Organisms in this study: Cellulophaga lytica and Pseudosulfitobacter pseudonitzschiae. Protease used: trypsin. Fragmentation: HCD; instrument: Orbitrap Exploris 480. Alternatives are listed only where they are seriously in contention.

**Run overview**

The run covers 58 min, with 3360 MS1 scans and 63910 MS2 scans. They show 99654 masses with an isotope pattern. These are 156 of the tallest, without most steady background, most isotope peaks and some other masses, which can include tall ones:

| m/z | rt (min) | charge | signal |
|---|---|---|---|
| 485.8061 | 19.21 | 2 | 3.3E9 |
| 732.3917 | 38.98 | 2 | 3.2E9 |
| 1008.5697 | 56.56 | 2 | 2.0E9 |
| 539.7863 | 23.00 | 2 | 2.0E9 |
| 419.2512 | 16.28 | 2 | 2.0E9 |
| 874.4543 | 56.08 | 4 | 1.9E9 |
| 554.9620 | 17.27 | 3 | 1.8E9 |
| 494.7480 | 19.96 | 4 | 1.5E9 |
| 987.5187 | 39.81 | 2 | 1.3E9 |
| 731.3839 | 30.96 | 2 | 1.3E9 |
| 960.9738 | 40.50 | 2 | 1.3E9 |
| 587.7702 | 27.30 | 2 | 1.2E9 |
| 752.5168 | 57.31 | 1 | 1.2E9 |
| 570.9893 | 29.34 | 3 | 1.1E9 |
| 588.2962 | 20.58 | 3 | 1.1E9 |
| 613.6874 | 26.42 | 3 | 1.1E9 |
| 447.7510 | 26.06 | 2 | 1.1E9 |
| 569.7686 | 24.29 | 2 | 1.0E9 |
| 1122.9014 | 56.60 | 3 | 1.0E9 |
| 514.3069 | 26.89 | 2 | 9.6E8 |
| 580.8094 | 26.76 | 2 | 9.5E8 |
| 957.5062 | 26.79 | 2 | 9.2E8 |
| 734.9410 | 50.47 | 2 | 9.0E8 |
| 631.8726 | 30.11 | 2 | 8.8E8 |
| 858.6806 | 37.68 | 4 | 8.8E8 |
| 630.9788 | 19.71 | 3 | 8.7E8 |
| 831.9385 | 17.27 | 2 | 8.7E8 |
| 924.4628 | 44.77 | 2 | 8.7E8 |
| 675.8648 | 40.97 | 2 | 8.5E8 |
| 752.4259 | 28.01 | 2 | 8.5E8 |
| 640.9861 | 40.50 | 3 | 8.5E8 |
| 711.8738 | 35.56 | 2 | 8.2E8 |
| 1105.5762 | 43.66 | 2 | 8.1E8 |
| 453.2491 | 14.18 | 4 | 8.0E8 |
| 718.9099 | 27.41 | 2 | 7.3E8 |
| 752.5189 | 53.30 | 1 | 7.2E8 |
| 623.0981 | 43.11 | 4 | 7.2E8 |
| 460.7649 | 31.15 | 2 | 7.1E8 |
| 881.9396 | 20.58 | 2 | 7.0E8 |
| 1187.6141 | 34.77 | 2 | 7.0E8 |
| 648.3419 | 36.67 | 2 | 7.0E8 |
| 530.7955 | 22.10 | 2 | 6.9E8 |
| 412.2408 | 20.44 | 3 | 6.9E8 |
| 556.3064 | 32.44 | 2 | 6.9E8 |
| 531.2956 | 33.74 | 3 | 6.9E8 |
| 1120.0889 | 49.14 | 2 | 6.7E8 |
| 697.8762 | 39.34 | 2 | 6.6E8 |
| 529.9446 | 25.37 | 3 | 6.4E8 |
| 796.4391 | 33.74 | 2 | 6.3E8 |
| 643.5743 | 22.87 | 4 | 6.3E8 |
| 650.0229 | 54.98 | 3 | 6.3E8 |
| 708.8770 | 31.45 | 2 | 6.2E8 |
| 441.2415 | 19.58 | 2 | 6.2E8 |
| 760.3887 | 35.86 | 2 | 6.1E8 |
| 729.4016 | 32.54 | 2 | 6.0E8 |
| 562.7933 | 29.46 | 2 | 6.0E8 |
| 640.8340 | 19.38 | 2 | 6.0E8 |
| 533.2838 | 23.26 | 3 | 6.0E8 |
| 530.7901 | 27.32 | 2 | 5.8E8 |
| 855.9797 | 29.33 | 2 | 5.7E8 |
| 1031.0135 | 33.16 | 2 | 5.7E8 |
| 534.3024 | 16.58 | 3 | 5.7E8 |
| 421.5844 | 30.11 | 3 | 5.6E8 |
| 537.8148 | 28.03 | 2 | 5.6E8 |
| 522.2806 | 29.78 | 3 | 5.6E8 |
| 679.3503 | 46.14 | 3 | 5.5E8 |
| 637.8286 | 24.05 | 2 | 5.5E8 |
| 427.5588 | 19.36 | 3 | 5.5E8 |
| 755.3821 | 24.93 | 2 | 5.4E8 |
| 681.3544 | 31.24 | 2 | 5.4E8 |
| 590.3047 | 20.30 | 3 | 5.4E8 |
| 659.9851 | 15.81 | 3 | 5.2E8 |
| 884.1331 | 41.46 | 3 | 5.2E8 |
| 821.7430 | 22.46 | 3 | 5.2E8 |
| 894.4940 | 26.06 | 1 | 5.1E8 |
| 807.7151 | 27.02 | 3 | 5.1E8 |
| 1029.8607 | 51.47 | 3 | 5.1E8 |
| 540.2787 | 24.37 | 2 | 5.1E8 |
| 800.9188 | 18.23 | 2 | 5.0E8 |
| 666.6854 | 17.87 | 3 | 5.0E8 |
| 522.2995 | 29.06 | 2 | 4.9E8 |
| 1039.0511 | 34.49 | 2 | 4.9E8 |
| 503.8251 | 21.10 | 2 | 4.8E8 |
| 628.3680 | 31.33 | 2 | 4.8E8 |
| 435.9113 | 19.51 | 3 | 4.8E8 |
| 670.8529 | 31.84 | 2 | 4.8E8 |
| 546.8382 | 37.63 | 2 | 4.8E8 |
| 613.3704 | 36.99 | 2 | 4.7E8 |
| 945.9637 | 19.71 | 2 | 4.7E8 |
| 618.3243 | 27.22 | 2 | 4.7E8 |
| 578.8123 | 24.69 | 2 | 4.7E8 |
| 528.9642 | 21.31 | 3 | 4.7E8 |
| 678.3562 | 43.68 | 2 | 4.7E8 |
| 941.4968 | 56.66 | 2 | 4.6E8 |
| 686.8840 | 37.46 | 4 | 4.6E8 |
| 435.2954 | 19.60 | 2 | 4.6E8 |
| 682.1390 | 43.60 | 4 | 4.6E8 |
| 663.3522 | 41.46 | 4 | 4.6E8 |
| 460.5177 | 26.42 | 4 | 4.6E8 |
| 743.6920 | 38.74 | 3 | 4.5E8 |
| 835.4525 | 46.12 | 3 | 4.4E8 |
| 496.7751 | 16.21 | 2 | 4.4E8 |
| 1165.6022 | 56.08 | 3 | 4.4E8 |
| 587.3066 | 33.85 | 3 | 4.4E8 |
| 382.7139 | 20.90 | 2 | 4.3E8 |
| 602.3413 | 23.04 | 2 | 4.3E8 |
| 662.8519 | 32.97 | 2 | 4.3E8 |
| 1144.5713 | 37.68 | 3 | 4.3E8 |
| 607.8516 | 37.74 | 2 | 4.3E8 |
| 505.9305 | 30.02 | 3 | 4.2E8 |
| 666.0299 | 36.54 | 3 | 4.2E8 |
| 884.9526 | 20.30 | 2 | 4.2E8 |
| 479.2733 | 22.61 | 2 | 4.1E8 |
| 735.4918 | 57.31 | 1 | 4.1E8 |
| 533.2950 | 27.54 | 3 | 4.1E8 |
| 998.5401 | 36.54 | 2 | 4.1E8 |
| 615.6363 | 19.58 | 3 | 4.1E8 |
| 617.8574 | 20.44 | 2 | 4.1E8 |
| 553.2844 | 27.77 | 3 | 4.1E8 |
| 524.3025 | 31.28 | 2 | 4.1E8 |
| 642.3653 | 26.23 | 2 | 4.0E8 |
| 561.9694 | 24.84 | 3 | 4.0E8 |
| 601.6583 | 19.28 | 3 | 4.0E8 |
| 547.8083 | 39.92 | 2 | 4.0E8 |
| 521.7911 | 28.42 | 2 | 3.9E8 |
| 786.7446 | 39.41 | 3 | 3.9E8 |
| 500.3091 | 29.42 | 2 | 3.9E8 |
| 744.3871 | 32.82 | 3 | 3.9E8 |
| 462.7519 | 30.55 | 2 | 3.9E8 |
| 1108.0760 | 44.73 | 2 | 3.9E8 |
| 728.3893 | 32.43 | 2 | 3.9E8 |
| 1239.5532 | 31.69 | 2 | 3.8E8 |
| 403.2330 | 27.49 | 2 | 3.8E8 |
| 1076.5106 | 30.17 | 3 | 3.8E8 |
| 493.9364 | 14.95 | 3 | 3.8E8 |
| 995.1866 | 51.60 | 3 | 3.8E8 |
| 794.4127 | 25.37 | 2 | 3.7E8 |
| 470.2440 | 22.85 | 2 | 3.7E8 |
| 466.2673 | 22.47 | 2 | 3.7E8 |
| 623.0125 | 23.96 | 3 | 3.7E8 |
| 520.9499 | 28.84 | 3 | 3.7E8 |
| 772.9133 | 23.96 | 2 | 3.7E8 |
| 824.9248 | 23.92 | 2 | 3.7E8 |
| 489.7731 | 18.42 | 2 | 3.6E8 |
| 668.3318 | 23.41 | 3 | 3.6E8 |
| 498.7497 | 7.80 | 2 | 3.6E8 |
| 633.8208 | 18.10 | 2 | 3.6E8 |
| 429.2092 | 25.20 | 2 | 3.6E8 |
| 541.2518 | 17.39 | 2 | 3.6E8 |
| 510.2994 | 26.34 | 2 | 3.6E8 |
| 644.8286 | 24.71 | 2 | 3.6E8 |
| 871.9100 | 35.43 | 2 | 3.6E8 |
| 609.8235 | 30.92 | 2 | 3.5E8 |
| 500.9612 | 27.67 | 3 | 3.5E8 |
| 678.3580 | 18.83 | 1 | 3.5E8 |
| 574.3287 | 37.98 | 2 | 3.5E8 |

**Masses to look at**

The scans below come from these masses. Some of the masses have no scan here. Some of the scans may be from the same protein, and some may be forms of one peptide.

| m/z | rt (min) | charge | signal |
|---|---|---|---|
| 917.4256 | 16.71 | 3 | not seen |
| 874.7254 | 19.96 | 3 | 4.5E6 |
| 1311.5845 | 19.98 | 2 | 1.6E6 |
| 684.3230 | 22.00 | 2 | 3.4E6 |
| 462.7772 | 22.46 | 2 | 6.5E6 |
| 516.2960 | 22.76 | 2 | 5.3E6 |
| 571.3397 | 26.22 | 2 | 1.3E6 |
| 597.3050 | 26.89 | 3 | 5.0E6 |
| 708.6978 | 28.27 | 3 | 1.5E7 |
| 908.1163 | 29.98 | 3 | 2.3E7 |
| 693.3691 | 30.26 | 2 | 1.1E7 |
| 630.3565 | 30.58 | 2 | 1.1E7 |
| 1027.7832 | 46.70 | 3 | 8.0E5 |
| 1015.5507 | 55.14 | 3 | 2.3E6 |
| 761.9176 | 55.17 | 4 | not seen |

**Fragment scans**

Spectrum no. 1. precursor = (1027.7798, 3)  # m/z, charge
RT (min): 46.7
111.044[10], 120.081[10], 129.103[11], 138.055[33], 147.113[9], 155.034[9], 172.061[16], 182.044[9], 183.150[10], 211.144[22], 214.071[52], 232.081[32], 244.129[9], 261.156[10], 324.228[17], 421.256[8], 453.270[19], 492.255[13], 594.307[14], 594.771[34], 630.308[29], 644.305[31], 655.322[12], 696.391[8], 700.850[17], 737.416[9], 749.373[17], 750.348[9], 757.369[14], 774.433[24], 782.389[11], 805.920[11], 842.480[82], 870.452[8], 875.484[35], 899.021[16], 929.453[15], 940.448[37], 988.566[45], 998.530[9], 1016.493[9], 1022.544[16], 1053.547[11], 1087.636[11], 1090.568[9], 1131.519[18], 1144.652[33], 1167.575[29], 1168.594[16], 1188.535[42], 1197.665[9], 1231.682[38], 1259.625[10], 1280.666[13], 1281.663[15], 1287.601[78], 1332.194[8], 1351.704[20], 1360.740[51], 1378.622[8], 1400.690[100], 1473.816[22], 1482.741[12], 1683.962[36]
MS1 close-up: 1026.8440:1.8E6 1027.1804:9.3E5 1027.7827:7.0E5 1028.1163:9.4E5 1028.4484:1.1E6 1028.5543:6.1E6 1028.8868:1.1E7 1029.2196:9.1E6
Sequence: no peptide assigned
Several fragments fit a peptide of similar m/z: LGIHTEMFSDGVLPLIESGVITGEDKVVK [z=3] - y1 (147.113), b4 (421.256), y7 (774.433), b7 (782.389), y8 (875.484), b8 (929.453), y9 (988.566), b9 (1016.493), y10 (1087.636), b10 (1131.519), y11 (1144.652), b11 (1188.535), y12 (1231.682), b12 (1287.601), y13 (1360.740), b13 (1400.690), y14 (1473.816), y16 (1683.962)

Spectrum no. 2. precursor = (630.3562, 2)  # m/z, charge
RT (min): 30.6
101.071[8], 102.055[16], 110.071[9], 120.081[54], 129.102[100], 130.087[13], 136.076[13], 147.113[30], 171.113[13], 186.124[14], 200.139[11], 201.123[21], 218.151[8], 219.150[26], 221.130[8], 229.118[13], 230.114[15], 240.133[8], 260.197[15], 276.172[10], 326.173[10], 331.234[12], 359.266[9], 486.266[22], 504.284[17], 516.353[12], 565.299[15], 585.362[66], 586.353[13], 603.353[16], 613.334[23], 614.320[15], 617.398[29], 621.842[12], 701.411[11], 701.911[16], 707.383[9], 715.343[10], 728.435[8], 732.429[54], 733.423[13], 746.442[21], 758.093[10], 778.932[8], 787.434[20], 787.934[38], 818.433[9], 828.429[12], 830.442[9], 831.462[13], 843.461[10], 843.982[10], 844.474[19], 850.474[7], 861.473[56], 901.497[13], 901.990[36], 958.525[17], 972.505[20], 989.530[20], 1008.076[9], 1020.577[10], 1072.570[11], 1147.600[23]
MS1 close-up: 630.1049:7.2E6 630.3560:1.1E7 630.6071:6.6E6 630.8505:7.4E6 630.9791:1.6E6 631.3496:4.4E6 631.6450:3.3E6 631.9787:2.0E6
Sequence: unassigned
Several fragments fit a peptide of similar m/z: LGTQEFPEVLK [z=2] - y1 (147.113), b2 (171.113), y2 (260.197), y3 (359.266), y5 (585.362), y6 (732.429), y7 (861.473), y8 (989.530), y10 (1147.600)

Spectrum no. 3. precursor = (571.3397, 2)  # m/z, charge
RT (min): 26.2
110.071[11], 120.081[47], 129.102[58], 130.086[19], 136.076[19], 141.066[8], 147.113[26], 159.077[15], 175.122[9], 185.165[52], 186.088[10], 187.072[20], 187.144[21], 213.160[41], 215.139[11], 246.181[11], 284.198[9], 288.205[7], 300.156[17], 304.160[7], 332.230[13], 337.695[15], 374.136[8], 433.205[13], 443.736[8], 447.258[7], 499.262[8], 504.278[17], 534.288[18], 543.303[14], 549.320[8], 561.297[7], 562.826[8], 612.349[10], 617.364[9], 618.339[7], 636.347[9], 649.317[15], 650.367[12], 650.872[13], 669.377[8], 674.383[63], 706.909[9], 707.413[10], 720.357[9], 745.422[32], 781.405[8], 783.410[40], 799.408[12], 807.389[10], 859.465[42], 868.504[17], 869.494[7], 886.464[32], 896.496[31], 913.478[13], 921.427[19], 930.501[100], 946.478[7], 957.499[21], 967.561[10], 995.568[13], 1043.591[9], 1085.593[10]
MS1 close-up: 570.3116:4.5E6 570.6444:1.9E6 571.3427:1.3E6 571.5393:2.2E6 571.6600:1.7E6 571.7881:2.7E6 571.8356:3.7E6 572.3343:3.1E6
Sequence: RNDLIGNLVK
Assignment confidence: near certain
Protein: LemA family protein (Celly_0696, F0RBR4)
Assigned peaks: y1-H2O (129.102), b7 (783.410), b8 (896.496), y1 (147.113), y1-NH3 (130.086), a8 (868.504), b9 (995.568), y2 (246.181), y9-H2O (967.561), b5 (612.349), b4 (499.262), b6 (669.377), precursor-NH3++ (562.826)
Probable co-eluting peptide: LANHLSYFTTTINSADSNGKK [z=4] - y3 (332.230), b6 (636.347), b7 (799.408), b8 (946.478)

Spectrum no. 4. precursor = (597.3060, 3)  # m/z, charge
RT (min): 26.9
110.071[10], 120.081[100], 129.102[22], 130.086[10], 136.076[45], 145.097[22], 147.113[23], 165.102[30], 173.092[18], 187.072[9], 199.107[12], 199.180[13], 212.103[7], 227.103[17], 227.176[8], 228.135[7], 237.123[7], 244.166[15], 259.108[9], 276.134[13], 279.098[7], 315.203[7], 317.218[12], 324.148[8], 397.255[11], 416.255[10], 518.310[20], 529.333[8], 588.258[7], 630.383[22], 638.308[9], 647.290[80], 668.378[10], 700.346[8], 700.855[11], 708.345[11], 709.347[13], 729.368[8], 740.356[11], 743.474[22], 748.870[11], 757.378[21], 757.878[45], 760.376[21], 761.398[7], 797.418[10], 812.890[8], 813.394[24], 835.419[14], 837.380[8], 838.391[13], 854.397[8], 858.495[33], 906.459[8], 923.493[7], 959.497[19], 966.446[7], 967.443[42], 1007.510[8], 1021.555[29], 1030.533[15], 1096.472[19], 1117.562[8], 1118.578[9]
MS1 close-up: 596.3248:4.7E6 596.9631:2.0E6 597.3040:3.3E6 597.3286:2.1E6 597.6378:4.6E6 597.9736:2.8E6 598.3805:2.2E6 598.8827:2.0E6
Sequence: NRFNDIAGDYNIHIK
Assignment confidence: very likely
Protein: LemA family protein (Celly_0696, F0RBR4)
Assigned peaks: imm F (120.081), b5 (647.290), imm Y (136.076), b7-H2O (813.394), y1 (147.113), y1-H2O (129.102), b6 (760.376), y8 (959.497), y9 (1030.533), y3 (397.255), imm H (110.071), y1-NH3 (130.086), b5++ (324.148)
Probable co-eluting peptide: ATYDLTITAPK [z=2] - b2 (173.092), y2 (244.166), y3 (315.203), y5 (529.333), y6 (630.383), y8 (858.495), y9 (1021.555)

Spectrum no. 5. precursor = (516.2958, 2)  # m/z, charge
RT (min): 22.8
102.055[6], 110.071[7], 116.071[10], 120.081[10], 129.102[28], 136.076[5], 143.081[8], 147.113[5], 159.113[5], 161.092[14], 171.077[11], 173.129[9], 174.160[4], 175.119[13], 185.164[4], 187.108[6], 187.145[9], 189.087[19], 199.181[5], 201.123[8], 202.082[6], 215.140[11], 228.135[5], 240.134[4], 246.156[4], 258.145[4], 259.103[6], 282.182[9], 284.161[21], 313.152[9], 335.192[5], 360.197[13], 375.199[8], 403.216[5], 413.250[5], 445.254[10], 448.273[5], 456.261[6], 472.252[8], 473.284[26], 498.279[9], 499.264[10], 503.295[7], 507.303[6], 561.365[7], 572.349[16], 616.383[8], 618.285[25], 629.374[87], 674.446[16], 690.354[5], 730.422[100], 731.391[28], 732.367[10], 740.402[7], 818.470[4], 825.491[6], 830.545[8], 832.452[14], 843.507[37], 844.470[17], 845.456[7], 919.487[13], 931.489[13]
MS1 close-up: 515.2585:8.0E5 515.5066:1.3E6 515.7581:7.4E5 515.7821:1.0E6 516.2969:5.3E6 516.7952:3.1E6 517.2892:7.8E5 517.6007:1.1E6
Sequence: STLTGVINAR
Assignment confidence: near certain
Protein: LemA family protein (Celly_0696, F0RBR4)
Assigned peaks: y7 (730.422), y6 (629.374), y8 (843.507), y4 (473.284), b3-H2O (284.161), b2 (189.087), y5 (572.349), a2 (161.092), y1 (175.119), y3 (360.197), internal TL (215.140), b2-H2O (171.077), internal TL-CO (187.145), y4-NH3 (456.261), y8-H2O (825.491), y8-H2O++ (413.250), internal IN (228.135), b4 (403.216), y2 (246.156), internal TGV (258.145), internal TGV-H2O (240.134)
Probable co-eluting peptide: ISSELSLAGR [z=2] - b2 (201.123), y5 (503.295), y6 (616.383), y8 (832.452), y9 (919.487)

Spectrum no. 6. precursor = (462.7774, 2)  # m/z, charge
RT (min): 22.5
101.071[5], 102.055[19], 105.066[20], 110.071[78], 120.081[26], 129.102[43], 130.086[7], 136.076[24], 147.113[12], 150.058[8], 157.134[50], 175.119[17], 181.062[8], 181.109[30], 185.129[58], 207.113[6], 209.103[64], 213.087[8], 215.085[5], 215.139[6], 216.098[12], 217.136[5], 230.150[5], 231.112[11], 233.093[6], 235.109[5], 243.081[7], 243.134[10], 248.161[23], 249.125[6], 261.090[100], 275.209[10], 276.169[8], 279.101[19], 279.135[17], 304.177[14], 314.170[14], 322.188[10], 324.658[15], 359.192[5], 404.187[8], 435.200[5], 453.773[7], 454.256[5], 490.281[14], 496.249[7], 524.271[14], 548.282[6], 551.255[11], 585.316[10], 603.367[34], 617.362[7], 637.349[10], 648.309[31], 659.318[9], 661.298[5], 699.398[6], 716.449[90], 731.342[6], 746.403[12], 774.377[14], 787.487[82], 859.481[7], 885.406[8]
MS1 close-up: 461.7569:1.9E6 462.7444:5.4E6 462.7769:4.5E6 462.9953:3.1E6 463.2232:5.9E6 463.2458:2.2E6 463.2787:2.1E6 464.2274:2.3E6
Sequence: HAIIAMIR
Assignment confidence: near certain
Protein: Sodium/hydrogen exchanger (Celly_2276, F0RGA5)
Assigned peaks: y6 (716.449), y7 (787.487), imm H (110.071), b2 (209.103), y5 (603.367), a2 (181.109), y1 (175.119), y4 (490.281), b3-H2O (304.177), b3 (322.188), b6 (637.349), precursor-H2O++ (453.773)

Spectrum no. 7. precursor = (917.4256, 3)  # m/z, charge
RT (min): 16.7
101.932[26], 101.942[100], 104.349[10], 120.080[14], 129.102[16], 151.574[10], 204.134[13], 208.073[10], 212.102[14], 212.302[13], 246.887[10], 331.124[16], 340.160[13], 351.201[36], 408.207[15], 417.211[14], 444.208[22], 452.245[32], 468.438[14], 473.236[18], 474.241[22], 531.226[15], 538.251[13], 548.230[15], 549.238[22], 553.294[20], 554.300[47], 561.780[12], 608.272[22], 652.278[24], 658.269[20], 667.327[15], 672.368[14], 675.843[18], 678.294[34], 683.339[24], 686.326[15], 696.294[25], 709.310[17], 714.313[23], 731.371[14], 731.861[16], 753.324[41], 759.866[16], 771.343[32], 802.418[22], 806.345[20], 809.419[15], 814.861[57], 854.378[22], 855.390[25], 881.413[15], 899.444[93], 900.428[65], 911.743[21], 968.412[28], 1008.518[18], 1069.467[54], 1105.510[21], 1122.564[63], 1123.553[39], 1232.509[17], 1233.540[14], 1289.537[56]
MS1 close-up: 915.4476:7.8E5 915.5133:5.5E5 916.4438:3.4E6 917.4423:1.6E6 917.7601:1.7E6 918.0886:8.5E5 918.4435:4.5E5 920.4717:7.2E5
Sequence: KKFEEFAQNPNQGYTNTTDESSSK
Assignment confidence: near certain
Protein: DUF4834 domain-containing protein (Celly_2725, F0RAH9)
Assigned peaks: b9 (1122.564), y15++ (814.861), y12 (1289.537), y10 (1069.467), y7 (753.324), y9 (968.412), y6 (652.278), y8 (854.378), b9-NH3 (1105.510), precursor-NH3+++ (911.743), y15-NH3++ (806.345), b8 (1008.518), y13++ (709.310), y11 (1232.509), b2++ (129.102), b13++ (759.866), b6 (809.419), b11++ (667.327), y4 (408.207), imm F (120.080), b12++ (731.371), internal QNP (340.160), b9++ (561.780)

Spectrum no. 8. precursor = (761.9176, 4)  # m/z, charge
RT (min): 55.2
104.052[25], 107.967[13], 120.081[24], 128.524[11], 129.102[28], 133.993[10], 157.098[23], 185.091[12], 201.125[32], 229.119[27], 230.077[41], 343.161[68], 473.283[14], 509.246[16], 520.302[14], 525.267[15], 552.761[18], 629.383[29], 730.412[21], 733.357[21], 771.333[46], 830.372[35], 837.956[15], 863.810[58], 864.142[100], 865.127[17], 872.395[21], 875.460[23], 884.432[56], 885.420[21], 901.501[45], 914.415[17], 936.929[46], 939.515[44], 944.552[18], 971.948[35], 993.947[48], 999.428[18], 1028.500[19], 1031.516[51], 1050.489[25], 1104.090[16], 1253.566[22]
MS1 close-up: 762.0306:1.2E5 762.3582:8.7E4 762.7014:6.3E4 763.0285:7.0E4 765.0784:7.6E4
Sequence: NDLIGNLVKTVQGAADFEKSTLTGVINAR
Assignment confidence: very likely
Protein: LemA family protein (Celly_0696, F0RBR4)
Assigned peaks: y25+++ M+1 (864.142), b3 (343.161), y25+++ (863.810), y26+++ (901.501), b2 (230.077), imm F (120.081), y17++ (875.460), y7 (730.412), y9 (944.552), y4 (473.283)

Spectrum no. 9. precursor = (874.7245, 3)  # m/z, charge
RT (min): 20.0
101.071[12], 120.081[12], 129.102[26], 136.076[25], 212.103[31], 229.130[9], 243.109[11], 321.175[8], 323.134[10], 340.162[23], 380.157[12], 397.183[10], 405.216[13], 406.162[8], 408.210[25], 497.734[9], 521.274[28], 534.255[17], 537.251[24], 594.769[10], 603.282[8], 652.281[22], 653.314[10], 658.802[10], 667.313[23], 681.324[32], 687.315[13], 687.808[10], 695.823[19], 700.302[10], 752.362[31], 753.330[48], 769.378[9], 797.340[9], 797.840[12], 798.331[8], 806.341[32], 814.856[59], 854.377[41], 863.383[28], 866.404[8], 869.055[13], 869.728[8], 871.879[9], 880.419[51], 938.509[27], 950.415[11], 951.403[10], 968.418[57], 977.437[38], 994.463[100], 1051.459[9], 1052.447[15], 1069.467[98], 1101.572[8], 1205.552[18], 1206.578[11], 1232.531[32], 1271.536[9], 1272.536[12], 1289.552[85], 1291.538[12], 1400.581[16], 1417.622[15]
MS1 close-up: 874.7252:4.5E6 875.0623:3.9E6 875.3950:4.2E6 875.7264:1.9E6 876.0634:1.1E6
Compared with scan 7, the neutral mass is about 128.10 Da lighter. The peaks in common include that scan's y6, y7, y8, y9, y10, y11, y12 and y15++. Moved by the same mass, divided by the ion's charge: that scan's b6 to 681.324 (b5 here), b8 to 880.419 (b7 here), b9 to 994.463 (b8 here), b9++ to 497.734 (b8++ here), b11++ to 603.282 (b10++ here).
Sequence: KFEEFAQNPNQGYTNTTDESSSK
Assignment confidence: near certain
Protein: DUF4834 domain-containing protein (Celly_2725, F0RAH9)
Assigned peaks: b8 (994.463), y10 (1069.467), y12 (1289.552), y15++ (814.856), y9 (968.418), b7 (880.419), y7 (753.330), y8 (854.377), b8-NH3 (977.437), y15-NH3++ (806.341), b5 (681.324), y11 (1232.531), internal NP (212.103), b6 (752.362), y1-H2O (129.102), imm Y (136.076), y4 (408.210), y5 (537.251), internal QNP (340.162), b11++ (667.313), y6 (652.281), b12++ (695.823), b10 (1205.552), b4 (534.255), y13-NH3 (1400.581), y13 (1417.622), y10-NH3 (1052.447), precursor-NH3+++ (869.055), b3 (405.216), b12-NH3++ (687.315), imm Q (101.071), imm F (120.081), y12-NH3 (1272.536), y9-H2O (950.415), internal QN (243.109), b10-NH3++ (594.769), y13-H2O++ (700.302), b11-NH3++ (658.802), internal PNQG (397.183), y12-H2O (1271.536), y10-H2O (1051.459), b8++ (497.734), y16++ (871.879), internal FEE (406.162), y3 (321.175), b10++ (603.282)

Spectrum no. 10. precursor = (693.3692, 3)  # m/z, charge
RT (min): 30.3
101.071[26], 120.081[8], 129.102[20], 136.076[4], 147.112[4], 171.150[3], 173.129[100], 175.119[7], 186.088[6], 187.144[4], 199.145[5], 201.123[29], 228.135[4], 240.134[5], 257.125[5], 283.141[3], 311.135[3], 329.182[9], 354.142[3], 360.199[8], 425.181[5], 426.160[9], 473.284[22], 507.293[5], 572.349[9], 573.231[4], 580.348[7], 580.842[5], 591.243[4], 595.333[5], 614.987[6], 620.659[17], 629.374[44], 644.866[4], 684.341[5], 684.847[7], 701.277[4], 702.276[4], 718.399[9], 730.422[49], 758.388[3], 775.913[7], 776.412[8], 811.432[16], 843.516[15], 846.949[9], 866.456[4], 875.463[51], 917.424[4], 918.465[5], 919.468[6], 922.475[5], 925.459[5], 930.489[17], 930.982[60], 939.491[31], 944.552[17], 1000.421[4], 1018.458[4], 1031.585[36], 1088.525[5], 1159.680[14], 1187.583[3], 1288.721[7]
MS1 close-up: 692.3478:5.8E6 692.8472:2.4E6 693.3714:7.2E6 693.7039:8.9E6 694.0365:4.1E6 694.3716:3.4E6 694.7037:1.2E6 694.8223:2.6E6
Relative to scan 8, this peptide measures about 966.56 Da lighter. The peaks in common include that scan's y4, y7, y9 and y17++.
Sequence: TVQGAADFEKSTLTGVINAR
Assignment confidence: near certain
Protein: LemA family protein (Celly_0696, F0RBR4)
Assigned peaks: a2 (173.129), y18-NH3++ (930.982), y17++ (875.463), y7 (730.422), y6 (629.374), y10 (1031.585), y18++ (939.491), b2 (201.123), imm Q (101.071), y4 (473.284), y9 (944.552), y18-H2O++ (930.489), y15++ (811.432), y11 (1159.680), b3 (329.182), y16++ (846.949), y5 (572.349), y13++ (718.399), y14++ M+1 (776.412), imm F (120.081), y3 (360.199), y14++ (775.913), y1 (175.119), y12 (1288.721), y11++ (580.348), internal QG (186.088), internal QGA (257.125), y10-H2O++ (507.293), y17-H2O++ (866.456), internal VQ (228.135), y12++ (644.866)

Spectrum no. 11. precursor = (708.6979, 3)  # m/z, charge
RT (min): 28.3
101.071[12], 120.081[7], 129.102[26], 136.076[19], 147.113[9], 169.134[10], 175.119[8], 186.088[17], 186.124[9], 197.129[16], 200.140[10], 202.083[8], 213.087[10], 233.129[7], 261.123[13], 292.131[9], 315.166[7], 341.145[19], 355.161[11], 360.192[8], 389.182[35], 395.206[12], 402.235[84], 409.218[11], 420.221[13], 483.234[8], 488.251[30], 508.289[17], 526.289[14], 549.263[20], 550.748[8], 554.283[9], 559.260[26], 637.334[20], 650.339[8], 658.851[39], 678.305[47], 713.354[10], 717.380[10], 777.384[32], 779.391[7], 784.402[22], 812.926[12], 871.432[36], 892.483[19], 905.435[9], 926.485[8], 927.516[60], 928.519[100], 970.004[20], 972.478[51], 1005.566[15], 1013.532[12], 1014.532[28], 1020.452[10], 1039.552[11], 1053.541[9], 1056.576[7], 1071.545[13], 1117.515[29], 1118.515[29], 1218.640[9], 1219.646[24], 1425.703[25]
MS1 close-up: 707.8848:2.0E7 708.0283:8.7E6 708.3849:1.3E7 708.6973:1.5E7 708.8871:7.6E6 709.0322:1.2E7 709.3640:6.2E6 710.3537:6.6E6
Sequence: unassigned

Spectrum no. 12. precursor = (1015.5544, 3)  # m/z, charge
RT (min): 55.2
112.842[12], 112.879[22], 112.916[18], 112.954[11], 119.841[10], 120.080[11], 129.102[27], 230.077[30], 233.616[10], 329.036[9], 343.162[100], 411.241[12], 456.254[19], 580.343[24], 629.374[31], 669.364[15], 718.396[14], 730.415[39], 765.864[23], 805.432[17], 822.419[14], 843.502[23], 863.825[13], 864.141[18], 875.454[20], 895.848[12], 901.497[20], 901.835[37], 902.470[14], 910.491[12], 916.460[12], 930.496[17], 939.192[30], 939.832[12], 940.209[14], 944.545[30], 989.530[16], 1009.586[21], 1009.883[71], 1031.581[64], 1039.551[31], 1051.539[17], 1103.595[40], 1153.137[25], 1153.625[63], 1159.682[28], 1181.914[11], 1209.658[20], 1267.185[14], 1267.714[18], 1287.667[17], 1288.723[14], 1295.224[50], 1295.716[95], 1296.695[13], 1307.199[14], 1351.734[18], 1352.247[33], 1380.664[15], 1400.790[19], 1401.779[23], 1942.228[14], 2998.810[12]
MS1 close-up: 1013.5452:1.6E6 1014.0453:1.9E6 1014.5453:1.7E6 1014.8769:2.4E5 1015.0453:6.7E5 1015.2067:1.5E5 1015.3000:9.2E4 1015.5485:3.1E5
Same neutral mass as scan 8, at another charge and at about the same time. The peaks in common include scan 8's b2, b3, y7, y9, y17++ and y26+++.
Sequence: NDLIGNLVKTVQGAADFEKSTLTGVINAR
Assignment confidence: near certain
Protein: LemA family protein (Celly_0696, F0RBR4)
Assigned peaks: b3 (343.162), b12 (1295.716), precursor-NH3+++ (1009.883), y10 (1031.581), y25++ (1295.224), y21++ (1103.595), y7 (730.415), y26+++ M+1 (901.835), y26++ M+1 (1352.247), y6 (629.374), y20++ (1039.551), y27+++ (939.192), y9 (944.545), b2 (230.077), y11 (1159.682), y22++ (1153.137), y11++ (580.343), y8 (843.502), y26+++ (901.497), y17++ (875.454), y23++ (1209.658), b4 (456.254), y26++ (1351.734), y18-H2O++ (930.496), b16++ (805.432), b8-NH3 (822.419), y12 (1288.723), y13++ (718.396), imm F (120.080)

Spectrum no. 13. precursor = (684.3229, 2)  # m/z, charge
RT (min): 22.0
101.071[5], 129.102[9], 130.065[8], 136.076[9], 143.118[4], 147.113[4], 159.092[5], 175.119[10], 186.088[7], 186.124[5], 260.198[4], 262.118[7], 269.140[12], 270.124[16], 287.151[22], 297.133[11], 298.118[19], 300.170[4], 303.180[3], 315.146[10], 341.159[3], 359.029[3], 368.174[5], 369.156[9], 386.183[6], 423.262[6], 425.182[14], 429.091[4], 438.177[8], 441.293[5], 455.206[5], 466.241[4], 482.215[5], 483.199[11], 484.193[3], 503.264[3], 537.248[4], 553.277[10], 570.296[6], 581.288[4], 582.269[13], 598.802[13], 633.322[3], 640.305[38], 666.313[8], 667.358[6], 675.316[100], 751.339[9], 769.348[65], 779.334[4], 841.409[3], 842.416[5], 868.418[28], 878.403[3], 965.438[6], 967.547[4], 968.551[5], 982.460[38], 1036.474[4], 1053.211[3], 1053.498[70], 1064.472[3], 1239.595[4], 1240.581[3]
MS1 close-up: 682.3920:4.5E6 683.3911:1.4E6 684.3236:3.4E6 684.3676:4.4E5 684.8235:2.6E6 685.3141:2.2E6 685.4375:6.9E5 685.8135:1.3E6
Sequence: QWANVESSYQR
Assignment confidence: near certain
Protein: LemA family protein (Celly_0696, F0RBR4)
Assigned peaks: precursor-H2O++ (675.316), y9 (1053.498), y6 (769.348), y5 (640.305), y8 (982.460), y7 (868.418), a2 (287.151), b2-NH3 (298.118), b5-NH3 (582.269), b2-H2O (297.133), b4-NH3 (483.199), b2 (315.146), y4 (553.277), y1 (175.119), imm Y (136.076), y6-H2O (751.339), b3-NH3 (369.156), internal AN (186.088), b3 (386.183), y8-NH3 (965.438), b3-H2O (368.174), b4-H2O (482.215), imm W (159.092), a1 (101.071), y9-NH3 (1036.474), y3 (466.241), b5-H2O (581.288), y2 (303.180)

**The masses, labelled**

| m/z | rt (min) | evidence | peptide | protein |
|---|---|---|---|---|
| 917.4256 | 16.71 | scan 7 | KKFEEFAQNPNQGYTNTTDESSSK | DUF4834 domain-containing protein (F0RAH9) |
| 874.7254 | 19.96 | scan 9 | KFEEFAQNPNQGYTNTTDESSSK | DUF4834 domain-containing protein (F0RAH9) |
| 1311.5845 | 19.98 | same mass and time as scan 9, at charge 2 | KFEEFAQNPNQGYTNTTDESSSK | DUF4834 domain-containing protein (F0RAH9) |
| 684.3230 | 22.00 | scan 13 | QWANVESSYQR | LemA family protein (F0RBR4) |
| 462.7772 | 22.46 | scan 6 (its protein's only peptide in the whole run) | HAIIAMIR | Sodium/hydrogen exchanger (F0RGA5) (rests on one peptide) |
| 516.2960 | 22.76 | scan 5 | STLTGVINAR | LemA family protein (F0RBR4) |
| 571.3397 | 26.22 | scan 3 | RNDLIGNLVK | LemA family protein (F0RBR4) |
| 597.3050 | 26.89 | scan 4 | NRFNDIAGDYNIHIK | LemA family protein (F0RBR4) |
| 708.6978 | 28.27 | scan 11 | unassigned | - |
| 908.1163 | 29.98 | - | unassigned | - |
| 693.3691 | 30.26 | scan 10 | TVQGAADFEKSTLTGVINAR | LemA family protein (F0RBR4) |
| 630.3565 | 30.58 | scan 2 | unassigned | - |
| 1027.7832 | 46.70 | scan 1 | unassigned | - |
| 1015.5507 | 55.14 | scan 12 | NDLIGNLVKTVQGAADFEKSTLTGVINAR | LemA family protein (F0RBR4) |
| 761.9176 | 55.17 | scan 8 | NDLIGNLVKTVQGAADFEKSTLTGVINAR | LemA family protein (F0RBR4) |

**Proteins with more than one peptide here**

- Scans 3, 4, 5, 8, 10, 12 and 13: 6 peptides of LemA family protein (Celly_0696, F0RBR4). These scans cover residues 39-79 and 149-163 of its 199 residues.
- Scans 7 and 9: 2 peptides of DUF4834 domain-containing protein (Celly_2725, F0RAH9). These scans cover residues 42-65 of its 89 residues.